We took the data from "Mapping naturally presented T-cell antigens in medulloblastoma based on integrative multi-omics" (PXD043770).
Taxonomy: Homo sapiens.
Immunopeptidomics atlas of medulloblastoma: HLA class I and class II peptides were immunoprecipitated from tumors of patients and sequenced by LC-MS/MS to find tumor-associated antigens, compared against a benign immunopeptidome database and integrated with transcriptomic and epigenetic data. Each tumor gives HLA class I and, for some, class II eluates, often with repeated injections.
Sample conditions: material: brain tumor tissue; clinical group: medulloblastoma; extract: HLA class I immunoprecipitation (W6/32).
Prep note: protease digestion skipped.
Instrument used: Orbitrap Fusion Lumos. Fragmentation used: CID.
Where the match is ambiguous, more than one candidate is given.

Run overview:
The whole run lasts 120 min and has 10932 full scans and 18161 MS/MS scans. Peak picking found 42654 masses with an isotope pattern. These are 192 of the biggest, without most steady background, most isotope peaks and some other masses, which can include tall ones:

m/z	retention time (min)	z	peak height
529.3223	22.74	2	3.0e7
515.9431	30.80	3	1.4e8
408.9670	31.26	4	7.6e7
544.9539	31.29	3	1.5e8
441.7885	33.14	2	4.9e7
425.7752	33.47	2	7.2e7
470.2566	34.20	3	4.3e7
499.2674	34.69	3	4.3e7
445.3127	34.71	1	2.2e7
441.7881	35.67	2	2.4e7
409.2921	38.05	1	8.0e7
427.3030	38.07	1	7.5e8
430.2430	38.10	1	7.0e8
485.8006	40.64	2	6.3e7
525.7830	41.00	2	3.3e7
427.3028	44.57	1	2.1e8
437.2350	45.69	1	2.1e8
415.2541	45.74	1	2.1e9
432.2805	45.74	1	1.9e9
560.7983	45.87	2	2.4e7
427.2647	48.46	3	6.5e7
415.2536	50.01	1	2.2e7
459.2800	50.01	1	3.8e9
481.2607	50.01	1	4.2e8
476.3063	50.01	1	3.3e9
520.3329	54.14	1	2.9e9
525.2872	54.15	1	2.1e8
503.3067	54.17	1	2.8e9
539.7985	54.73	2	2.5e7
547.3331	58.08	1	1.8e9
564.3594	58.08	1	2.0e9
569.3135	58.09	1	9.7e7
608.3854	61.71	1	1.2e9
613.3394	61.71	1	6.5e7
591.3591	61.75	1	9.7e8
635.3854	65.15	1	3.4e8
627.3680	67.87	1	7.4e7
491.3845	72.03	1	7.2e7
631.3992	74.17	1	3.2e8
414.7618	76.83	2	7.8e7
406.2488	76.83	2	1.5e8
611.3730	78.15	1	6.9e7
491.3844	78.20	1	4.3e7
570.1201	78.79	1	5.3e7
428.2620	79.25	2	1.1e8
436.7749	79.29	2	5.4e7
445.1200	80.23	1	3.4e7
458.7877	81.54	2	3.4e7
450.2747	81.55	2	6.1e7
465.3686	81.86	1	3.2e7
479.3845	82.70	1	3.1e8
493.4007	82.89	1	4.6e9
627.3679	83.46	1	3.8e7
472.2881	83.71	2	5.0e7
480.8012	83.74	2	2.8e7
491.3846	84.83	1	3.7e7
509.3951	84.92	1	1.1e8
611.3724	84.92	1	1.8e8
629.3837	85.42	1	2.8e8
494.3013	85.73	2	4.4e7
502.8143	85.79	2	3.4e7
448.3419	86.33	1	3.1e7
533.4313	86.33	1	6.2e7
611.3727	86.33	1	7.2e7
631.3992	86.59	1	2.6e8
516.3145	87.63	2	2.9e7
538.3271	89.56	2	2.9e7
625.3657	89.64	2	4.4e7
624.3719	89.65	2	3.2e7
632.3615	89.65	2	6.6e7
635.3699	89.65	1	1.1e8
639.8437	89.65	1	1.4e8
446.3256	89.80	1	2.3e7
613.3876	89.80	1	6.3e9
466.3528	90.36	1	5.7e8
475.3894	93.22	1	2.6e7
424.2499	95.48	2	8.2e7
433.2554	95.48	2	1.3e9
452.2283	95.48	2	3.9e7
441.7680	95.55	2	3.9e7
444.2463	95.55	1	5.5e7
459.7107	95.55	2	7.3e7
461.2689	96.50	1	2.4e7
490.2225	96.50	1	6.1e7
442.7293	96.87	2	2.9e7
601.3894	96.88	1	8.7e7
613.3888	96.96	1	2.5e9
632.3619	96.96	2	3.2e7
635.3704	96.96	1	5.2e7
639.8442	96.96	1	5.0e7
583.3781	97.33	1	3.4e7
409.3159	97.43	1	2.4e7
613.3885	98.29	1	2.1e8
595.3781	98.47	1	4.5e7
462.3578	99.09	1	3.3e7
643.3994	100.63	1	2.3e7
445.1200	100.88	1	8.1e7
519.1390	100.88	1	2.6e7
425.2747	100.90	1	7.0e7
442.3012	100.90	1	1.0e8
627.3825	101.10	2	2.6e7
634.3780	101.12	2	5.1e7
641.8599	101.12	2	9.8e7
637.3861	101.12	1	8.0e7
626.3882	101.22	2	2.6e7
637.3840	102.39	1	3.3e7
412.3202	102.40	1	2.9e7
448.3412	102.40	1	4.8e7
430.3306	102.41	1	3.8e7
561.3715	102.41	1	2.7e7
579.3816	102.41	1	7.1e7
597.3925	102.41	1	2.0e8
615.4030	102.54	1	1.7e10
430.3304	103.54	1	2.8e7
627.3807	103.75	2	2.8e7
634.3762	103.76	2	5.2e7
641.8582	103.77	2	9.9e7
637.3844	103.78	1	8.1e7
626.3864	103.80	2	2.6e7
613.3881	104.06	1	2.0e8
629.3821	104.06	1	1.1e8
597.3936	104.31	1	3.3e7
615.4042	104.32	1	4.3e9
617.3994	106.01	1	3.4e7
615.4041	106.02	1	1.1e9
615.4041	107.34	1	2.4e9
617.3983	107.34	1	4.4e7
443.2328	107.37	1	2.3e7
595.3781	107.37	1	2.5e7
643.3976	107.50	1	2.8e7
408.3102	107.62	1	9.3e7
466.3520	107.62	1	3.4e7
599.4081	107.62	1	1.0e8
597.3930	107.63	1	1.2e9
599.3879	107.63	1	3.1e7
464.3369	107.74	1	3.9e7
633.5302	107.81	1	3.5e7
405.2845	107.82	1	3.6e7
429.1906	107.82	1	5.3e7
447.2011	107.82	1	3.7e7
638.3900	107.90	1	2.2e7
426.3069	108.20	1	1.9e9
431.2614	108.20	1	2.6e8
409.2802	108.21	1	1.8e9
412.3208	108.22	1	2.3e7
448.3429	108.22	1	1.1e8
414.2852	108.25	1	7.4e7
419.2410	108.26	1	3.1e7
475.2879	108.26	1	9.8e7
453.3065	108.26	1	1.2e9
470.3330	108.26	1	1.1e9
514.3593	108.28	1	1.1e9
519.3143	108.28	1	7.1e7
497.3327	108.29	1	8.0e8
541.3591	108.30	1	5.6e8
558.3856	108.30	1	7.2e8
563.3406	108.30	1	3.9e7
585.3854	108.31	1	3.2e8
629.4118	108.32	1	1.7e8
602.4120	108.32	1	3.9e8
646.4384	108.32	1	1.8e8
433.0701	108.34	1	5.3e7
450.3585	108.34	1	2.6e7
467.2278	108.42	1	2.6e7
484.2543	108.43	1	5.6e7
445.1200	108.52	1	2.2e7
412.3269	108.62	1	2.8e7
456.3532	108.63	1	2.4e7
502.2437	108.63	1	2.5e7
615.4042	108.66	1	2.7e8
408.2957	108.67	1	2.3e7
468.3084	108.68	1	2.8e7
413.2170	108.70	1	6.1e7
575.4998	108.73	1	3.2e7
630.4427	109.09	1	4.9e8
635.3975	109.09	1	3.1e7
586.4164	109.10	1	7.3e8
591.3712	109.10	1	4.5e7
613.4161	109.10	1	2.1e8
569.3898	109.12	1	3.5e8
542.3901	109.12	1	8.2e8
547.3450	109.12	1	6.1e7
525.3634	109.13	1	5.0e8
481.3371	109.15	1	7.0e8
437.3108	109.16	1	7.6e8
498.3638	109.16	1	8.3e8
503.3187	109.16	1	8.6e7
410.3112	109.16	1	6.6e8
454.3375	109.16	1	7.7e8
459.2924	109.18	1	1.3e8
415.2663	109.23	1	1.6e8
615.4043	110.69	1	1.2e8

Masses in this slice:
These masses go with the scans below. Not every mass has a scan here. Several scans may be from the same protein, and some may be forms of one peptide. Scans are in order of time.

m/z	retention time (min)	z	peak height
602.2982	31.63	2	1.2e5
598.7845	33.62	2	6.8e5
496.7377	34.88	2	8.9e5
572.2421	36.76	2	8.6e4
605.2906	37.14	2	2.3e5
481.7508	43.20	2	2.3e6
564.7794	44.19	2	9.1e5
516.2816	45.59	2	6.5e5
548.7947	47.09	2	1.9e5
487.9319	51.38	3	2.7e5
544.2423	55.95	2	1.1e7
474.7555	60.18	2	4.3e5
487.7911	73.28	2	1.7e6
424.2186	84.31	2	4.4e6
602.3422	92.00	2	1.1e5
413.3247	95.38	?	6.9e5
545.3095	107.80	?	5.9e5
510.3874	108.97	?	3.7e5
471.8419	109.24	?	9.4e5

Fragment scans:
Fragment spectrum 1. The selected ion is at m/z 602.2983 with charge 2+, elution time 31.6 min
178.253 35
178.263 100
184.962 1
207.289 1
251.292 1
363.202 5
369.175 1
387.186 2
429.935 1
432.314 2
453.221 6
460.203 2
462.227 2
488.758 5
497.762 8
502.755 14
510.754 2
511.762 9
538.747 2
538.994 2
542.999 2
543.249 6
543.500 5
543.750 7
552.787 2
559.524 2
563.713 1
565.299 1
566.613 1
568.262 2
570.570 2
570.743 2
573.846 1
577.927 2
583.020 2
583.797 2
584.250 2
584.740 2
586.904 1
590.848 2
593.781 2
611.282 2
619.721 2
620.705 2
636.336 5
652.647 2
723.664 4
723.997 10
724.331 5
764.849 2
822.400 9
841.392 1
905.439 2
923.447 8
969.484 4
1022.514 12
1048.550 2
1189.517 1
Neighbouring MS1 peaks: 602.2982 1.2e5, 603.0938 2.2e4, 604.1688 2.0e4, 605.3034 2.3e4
ID: YAKSSVGETVY
Posterior probability: 0.99
Protein: Transcription elongation factor SPT5 (SUPT5H, O00267)
Assignments: 363.20 b3, 387.19 VGET internal, 453.22 b9-18^2, 462.23 b9^2, 502.76 b10-18^2, 511.76 b10^2, 568.26 y5, 593.78 parent-17^2, 636.34 b6, 822.40 b8, 841.39 y8, 905.44 b9-18, 923.45 b9, 969.48 y9, 1022.51 b10

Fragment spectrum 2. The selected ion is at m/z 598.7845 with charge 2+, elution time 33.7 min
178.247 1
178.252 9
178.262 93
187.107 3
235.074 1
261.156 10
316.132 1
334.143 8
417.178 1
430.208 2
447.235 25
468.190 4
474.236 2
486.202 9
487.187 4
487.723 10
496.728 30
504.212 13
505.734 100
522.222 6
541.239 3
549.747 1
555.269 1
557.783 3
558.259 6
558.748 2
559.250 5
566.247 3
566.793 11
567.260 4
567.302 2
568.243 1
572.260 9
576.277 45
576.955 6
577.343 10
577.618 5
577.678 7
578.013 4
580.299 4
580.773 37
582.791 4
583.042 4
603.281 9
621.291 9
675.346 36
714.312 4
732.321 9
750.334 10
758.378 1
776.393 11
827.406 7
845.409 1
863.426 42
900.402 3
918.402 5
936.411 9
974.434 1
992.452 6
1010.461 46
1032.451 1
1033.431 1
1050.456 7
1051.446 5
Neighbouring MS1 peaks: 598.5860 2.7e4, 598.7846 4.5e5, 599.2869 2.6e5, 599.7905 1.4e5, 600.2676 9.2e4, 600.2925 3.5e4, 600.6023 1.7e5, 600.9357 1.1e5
ID: SVM[Oxidation]STVEWNK
Posterior probability: 0.99
Protein: eIF5-mimic protein 2 (BZW1, Q7L1Q6)
Assignments: 187.11 b2, 235.07 M[Oxidation]S internal, 261.16 y2, 316.13 b3-18, 334.14 b3, 430.21 y3-17, 447.24 y3, 496.73 y8-18^2, 504.21 b5-18, 505.73 y8^2, 522.22 b5, 555.27 y9^2, 559.25 y4-17, 576.28 y4, 603.28 b6-18, 621.29 b6, 675.35 y5, 732.32 b7-18, 750.33 b7, 758.38 y6-18, 776.39 y6, 845.41 y7-18, 863.43 y7, 918.40 b8-18, 936.41 b8, 992.45 y8-18, 1010.46 y8, 1032.45 b9-18, 1033.43 b9-17, 1050.46 b9

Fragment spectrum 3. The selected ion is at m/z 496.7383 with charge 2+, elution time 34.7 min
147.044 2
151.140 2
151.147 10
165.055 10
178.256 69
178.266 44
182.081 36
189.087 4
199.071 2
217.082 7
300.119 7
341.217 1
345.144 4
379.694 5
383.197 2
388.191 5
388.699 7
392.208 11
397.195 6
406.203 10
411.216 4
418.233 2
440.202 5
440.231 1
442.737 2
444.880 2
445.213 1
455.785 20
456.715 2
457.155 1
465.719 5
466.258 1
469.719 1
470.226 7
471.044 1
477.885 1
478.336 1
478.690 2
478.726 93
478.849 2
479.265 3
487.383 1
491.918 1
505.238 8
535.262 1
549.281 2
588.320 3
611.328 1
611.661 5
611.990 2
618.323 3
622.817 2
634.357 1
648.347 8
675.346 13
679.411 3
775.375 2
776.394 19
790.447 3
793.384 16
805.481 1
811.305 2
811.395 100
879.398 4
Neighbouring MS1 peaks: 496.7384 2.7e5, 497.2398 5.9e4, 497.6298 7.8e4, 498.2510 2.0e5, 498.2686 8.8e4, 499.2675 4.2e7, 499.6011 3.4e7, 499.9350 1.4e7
ID: DTTGIHSVY
Posterior probability: 0.99
Protein: GTPase-activating Rap/Ran-GAP domain-like protein 3 (GARNL3, Q5VVW2)
Assignments: 182.08 y1, 189.09 a2, 199.07 b2-18, 217.08 b2, 300.12 b3-18, 379.69 y7-18^2, 388.70 y7^2, 397.20 b8-18^2, 406.20 b8^2, 470.23 b5-18, 505.24 y4, 618.32 y5, 675.35 y6, 776.39 y7, 793.38 b8-18, 811.40 b8

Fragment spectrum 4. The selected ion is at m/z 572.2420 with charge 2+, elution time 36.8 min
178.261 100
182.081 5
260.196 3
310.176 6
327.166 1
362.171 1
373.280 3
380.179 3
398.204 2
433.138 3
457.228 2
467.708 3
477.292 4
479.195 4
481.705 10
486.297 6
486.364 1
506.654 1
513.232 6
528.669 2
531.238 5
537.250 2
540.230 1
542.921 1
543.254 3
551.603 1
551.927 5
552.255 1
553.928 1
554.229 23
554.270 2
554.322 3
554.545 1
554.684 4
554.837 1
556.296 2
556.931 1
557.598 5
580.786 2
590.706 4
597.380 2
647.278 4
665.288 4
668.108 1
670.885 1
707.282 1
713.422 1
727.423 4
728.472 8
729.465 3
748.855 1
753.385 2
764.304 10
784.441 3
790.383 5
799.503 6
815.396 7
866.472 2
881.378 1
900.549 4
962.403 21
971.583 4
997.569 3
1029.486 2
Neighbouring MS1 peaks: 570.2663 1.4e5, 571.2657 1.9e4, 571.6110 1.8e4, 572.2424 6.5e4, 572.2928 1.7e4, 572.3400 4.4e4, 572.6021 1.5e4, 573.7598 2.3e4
ID: M[Oxidation]PYAGGGGGPTY
Posterior probability: 0.90
Protein: Serrate RNA effector molecule homolog (SRRT, Q9BXP5)
Assignments: 182.08 y1, 362.17 y3-18, 380.18 y3, 479.20 b4, 647.28 y8-18, 665.29 y8, 707.28 b8, 764.30 b9, 881.38 y10-18, 962.40 b11

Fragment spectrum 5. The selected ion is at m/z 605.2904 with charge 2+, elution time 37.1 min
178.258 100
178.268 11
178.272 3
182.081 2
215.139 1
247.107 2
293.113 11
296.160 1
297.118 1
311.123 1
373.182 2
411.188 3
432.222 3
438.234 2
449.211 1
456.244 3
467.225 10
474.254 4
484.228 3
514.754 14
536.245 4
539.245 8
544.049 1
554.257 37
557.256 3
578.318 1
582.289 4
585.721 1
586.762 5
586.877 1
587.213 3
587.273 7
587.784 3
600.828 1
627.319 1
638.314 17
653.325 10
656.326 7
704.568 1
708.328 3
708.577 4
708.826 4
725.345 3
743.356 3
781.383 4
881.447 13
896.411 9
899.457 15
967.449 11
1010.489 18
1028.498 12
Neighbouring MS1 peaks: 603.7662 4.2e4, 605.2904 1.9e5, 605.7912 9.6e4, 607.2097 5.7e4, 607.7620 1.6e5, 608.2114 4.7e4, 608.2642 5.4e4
ID: EIADQVSREY
Posterior probability: 0.99
Protein: Intraflagellar transport protein 172 homolog (IFT172, Q9UG01)
Assignments: 182.08 y1, 215.14 a2, 293.11 y2-18, 296.16 b3-18, 311.12 y2, 373.18 SRE internal, 411.19 b4-18, 449.21 y3-18, 467.23 y3, 484.23 y8^2, 514.75 b9^2, 536.25 y4-18, 539.25 b5-18, 554.26 y4, 557.26 b5, 638.31 b6-18, 653.33 y5, 656.33 b6, 725.35 b7-18, 743.36 b7, 781.38 y6, 881.45 b8-18, 896.41 y7, 899.46 b8, 967.45 y8, 1010.49 b9-18, 1028.50 b9

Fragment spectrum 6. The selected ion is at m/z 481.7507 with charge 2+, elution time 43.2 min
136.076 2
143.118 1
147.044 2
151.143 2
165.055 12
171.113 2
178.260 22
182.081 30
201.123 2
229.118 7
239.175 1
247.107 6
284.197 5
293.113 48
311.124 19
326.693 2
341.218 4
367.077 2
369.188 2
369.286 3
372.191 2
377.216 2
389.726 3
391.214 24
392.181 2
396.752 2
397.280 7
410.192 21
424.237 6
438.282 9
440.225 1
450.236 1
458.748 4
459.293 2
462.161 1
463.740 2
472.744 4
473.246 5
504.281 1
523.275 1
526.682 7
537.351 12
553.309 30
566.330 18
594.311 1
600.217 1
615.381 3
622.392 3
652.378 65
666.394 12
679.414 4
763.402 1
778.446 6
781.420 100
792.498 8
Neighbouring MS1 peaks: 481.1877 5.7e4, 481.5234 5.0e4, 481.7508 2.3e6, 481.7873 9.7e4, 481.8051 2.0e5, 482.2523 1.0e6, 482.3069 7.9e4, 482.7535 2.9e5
ID: DPRAIVEY
Posterior probability: 0.99
Protein: Serrate RNA effector molecule homolog (SRRT, Q9BXP5)
Assignments: 136.08 imm(Y), 182.08 y1, 201.12 VE-28 internal, 229.12 VE internal, 284.20 AIV internal, 293.11 y2-18, 311.12 y2, 326.69 b6^2, 369.19 b3, 391.21 b7^2, 392.18 y3-18, 410.19 y3, 424.24 y7^2, 438.28 PRAI internal, 440.23 b4, 472.74 parent-18^2, 523.28 y4, 537.35 PRAIV internal, 553.31 b5, 594.31 y5, 652.38 b6, 666.39 PRAIVE internal, 763.40 b7-18, 781.42 b7

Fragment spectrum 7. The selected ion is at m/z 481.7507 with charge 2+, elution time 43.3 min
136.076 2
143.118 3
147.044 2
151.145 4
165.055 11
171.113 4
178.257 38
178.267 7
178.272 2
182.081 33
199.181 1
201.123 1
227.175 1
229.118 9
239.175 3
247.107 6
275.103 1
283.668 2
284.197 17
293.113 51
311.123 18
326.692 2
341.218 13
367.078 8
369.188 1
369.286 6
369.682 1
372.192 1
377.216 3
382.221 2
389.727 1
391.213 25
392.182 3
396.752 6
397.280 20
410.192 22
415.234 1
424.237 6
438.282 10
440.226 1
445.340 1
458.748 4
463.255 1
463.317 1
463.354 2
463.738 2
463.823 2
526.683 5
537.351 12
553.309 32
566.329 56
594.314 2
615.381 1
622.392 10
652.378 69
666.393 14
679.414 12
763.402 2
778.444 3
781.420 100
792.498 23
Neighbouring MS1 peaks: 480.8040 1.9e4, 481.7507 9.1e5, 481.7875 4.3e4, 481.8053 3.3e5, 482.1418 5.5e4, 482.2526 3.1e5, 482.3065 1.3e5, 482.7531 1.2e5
The same precursor as scan 6 and at about the same time. Shared peaks include scan 6's b6^2, b7, b7^2, y1, y2, y3, y5 and y7^2.
ID: DPRAIVEY
Posterior probability: 0.99
Protein: Serrate RNA effector molecule homolog (SRRT, Q9BXP5)
Assignments: 136.08 imm(Y), 182.08 y1, 201.12 VE-28 internal, 229.12 VE internal, 284.20 AIV internal, 293.11 y2-18, 311.12 y2, 326.69 b6^2, 369.19 b3, 391.21 b7^2, 392.18 y3-18, 410.19 y3, 415.23 y7-18^2, 424.24 y7^2, 438.28 PRAI internal, 440.23 b4, 537.35 PRAIV internal, 553.31 b5, 594.31 y5, 652.38 b6, 666.39 PRAIVE internal, 781.42 b7

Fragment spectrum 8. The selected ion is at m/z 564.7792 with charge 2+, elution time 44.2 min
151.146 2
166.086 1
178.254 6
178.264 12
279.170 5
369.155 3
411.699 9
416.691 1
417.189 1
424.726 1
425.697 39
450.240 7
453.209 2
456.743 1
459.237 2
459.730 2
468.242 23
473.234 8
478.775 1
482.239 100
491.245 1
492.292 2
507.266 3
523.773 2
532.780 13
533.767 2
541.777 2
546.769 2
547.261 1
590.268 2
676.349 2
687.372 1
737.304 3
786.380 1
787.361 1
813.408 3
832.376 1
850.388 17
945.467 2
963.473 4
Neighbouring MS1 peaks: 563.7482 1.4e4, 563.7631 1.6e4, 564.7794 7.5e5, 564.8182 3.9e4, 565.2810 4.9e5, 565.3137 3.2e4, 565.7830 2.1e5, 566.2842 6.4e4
ID: DTVHHM[Oxidation]LLF
Posterior probability: 0.99
Protein: Peptidyl-glycine alpha-amidating monooxygenase (PAM, P19021)
Assignments: 166.09 y1, 279.17 y2, 369.16 b6^2, 416.69 b7-18^2, 417.19 b7-18^2+i, 425.70 b7^2, 453.21 b4, 456.74 y7^2, 473.23 b8-18^2, 482.24 b8^2, 507.27 y8^2, 532.78 parent-64^2, 590.27 b5, 676.35 y5, 737.30 b6, 813.41 y6, 832.38 b7-18, 850.39 b7, 945.47 b8-18, 963.47 b8

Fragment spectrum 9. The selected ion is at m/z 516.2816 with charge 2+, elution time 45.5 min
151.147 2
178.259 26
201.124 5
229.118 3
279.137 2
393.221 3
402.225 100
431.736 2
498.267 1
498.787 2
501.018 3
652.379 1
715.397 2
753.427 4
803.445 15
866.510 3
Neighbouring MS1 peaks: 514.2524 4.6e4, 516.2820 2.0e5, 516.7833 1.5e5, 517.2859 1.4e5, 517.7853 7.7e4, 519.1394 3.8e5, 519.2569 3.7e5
ID: DIPARVTLM[Oxidation]
Posterior probability: 0.99
Protein: Eukaryotic translation initiation factor 3 subunit B (EIF3B, P55884)
Assignments: 201.12 a2, 229.12 b2, 279.14 y2, 393.22 y7-18^2, 402.23 y7^2, 652.38 b6, 753.43 b7, 803.45 y7, 866.51 b8

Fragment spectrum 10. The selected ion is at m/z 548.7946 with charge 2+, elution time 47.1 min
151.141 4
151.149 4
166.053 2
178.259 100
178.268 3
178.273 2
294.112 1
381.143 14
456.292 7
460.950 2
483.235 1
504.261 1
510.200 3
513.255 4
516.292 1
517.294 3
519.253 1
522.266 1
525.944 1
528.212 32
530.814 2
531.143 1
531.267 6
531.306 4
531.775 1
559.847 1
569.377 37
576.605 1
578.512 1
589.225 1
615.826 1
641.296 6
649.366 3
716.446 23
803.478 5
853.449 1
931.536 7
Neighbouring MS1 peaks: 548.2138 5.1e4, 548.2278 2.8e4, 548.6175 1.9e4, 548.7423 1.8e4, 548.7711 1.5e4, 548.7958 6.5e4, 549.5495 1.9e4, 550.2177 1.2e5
ID: SRVLIFSQM[Oxidation]
Posterior probability: 0.99
Protein: SWI/SNF-related matrix-associated actin-dependent regulator of chromatin subfamily A member 5 (SMARCA5, O60264) (or a close relative)
Assignments: 166.05 y1, 294.11 y2, 381.14 y3, 456.29 b4, 510.20 y4-18, 528.21 y4, 569.38 b5, 641.30 y5, 716.45 b6, 803.48 b7, 853.45 y7, 931.54 b8

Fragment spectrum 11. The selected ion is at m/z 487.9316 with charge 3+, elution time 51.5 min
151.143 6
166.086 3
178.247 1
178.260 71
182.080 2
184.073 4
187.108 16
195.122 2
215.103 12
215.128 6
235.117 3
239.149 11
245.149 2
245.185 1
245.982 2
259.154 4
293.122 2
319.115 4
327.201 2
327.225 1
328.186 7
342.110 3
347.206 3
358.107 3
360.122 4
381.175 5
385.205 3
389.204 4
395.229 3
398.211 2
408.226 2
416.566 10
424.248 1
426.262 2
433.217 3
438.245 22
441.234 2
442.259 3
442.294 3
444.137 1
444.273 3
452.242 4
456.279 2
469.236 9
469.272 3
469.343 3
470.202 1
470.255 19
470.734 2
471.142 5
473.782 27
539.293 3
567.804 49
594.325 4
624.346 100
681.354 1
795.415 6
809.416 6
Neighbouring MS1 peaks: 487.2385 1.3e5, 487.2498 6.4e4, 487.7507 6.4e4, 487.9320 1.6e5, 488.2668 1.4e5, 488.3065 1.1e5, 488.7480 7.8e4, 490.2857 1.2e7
ID: DVIGVLRDQQRY
Posterior probability: 0.90
Protein: Nitric oxide synthase 3 (NOS3, P29474)
Assignments: 182.08 y1, 187.11 a2, 215.10 b2, 328.19 b3, 385.21 b4, 416.57 y10^3, 433.22 y6^2, 539.29 y8^2, 567.80 y9^2, 624.35 y10^2

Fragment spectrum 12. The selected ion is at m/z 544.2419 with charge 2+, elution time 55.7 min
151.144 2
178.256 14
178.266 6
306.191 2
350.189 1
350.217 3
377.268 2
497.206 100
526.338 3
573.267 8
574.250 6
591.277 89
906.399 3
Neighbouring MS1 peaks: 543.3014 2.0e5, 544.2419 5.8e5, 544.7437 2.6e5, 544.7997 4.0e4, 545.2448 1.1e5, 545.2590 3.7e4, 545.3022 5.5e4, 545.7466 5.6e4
ID: ETFNVPAM[Oxidation]Y
Posterior probability: 0.90
Protein: Actin, aortic smooth muscle (ACTA2, P62736) (or a close relative)
Assignments: 497.21 y4, 573.27 b5-18, 574.25 b5-17, 591.28 b5, 906.40 b8

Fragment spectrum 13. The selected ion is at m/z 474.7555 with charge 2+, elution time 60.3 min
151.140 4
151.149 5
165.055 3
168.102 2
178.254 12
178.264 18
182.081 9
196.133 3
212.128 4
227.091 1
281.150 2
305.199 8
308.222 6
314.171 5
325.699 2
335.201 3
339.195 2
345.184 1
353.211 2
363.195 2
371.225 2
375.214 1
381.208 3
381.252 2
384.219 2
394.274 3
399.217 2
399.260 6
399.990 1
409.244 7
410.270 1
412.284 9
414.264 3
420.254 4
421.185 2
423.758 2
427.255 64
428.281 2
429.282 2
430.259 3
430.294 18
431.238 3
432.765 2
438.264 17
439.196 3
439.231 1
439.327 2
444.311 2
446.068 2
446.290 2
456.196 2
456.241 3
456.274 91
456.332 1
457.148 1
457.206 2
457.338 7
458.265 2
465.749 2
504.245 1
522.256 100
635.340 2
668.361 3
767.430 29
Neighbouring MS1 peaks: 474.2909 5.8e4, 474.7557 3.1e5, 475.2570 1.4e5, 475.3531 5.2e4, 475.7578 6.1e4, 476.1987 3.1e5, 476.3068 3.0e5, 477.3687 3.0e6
ID: EAIIPGSVY
Posterior probability: 0.98
Protein: Regulator of nonsense transcripts 1 (UPF1, Q92900)
Assignments: 182.08 y1, 281.15 y2, 314.17 b3, 381.25 IIPG internal, 399.26 a4, 409.24 b4-18, 427.26 b4, 465.75 parent-18^2, 504.25 y5-18, 522.26 y5, 635.34 y6, 668.36 b7, 767.43 b8

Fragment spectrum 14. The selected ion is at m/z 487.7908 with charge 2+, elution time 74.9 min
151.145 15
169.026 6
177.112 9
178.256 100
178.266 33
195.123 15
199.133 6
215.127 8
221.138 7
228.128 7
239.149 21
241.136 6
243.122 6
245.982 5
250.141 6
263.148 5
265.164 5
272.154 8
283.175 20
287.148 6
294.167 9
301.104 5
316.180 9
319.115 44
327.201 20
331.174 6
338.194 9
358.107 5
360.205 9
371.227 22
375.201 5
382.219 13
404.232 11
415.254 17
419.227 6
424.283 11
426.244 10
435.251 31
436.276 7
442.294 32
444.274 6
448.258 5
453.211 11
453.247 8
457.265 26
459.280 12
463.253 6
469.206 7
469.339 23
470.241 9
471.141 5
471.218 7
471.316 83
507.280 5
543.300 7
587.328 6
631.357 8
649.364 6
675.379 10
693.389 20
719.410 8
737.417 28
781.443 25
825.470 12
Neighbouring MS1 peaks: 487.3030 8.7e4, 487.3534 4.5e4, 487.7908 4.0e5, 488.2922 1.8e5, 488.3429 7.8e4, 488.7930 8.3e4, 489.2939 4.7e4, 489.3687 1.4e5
ID: none found

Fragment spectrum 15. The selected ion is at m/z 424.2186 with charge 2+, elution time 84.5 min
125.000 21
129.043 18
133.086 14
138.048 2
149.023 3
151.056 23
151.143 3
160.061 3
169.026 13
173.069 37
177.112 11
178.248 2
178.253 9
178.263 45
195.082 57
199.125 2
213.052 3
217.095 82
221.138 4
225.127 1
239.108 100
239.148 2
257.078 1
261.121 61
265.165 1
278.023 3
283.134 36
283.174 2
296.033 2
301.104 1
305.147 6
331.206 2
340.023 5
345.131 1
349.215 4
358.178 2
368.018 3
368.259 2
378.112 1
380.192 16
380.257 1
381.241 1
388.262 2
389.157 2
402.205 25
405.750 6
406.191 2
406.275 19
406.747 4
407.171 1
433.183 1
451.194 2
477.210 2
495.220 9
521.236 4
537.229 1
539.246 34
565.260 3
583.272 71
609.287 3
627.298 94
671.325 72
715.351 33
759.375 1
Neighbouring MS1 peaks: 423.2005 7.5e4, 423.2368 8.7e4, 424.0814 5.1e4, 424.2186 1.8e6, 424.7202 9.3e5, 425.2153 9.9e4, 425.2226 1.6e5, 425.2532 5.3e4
ID: none found

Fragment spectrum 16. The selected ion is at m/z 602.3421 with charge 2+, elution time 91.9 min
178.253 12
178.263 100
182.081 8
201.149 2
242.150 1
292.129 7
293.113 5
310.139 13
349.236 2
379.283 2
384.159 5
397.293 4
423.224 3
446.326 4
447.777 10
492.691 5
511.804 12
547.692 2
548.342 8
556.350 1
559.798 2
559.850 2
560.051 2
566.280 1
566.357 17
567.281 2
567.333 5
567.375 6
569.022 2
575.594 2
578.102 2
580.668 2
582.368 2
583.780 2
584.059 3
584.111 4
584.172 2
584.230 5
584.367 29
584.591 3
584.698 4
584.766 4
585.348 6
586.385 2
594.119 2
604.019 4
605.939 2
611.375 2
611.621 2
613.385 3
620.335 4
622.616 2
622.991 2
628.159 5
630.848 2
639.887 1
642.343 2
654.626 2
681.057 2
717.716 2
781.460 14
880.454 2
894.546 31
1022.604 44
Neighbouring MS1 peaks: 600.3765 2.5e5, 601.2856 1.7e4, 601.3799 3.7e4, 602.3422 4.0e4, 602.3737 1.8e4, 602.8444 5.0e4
ID: IPIWGTLIQY
Posterior probability: 0.99
Protein: Lysophosphatidylcholine acyltransferase 1 (LPCAT1, Q8NF37)
Assignments: 182.08 y1, 292.13 y2-18, 293.11 y2-17, 310.14 y2, 423.22 y3, 567.33 b5, 620.34 y5-17, 781.46 b7, 880.45 y7, 894.55 b8, 1022.60 b9

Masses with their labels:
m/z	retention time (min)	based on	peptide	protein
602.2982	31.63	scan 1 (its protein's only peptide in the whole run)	YAKSSVGETVY	SUPT5H (rests on one peptide)
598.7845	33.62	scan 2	SVM[Oxidation]STVEWNK	BZW1
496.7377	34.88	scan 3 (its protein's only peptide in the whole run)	DTTGIHSVY	GARNL3 (rests on one peptide)
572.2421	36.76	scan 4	M[Oxidation]PYAGGGGGPTY	SRRT
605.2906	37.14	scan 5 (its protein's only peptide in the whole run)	EIADQVSREY	IFT172 (rests on one peptide)
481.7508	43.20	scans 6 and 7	DPRAIVEY	SRRT
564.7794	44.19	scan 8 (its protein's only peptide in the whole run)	DTVHHM[Oxidation]LLF	PAM (rests on one peptide)
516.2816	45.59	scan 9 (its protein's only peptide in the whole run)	DIPARVTLM[Oxidation]	EIF3B (rests on one peptide)
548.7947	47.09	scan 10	SRVLIFSQM[Oxidation]	SMARCA5 (or a close relative)
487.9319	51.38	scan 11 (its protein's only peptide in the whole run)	DVIGVLRDQQRY	NOS3 (rests on one peptide)
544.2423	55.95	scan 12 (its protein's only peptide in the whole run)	ETFNVPAM[Oxidation]Y	ACTA2 (or a close relative) (rests on one peptide)
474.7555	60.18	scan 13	EAIIPGSVY	UPF1
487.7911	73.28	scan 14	not assigned	-
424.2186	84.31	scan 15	likely an ethoxylated polymer, in a series with steps of C2H4O	-
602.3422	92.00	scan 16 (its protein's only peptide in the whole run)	IPIWGTLIQY	LPCAT1 (rests on one peptide)
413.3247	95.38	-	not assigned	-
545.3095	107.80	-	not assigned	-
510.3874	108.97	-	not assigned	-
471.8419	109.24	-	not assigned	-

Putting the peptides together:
- Scans 4, 6 and 7: 2 peptides of Serrate RNA effector molecule homolog (SRRT, Q9BXP5). These scans cover residues 98-109 and 857-864 of its 876 residues.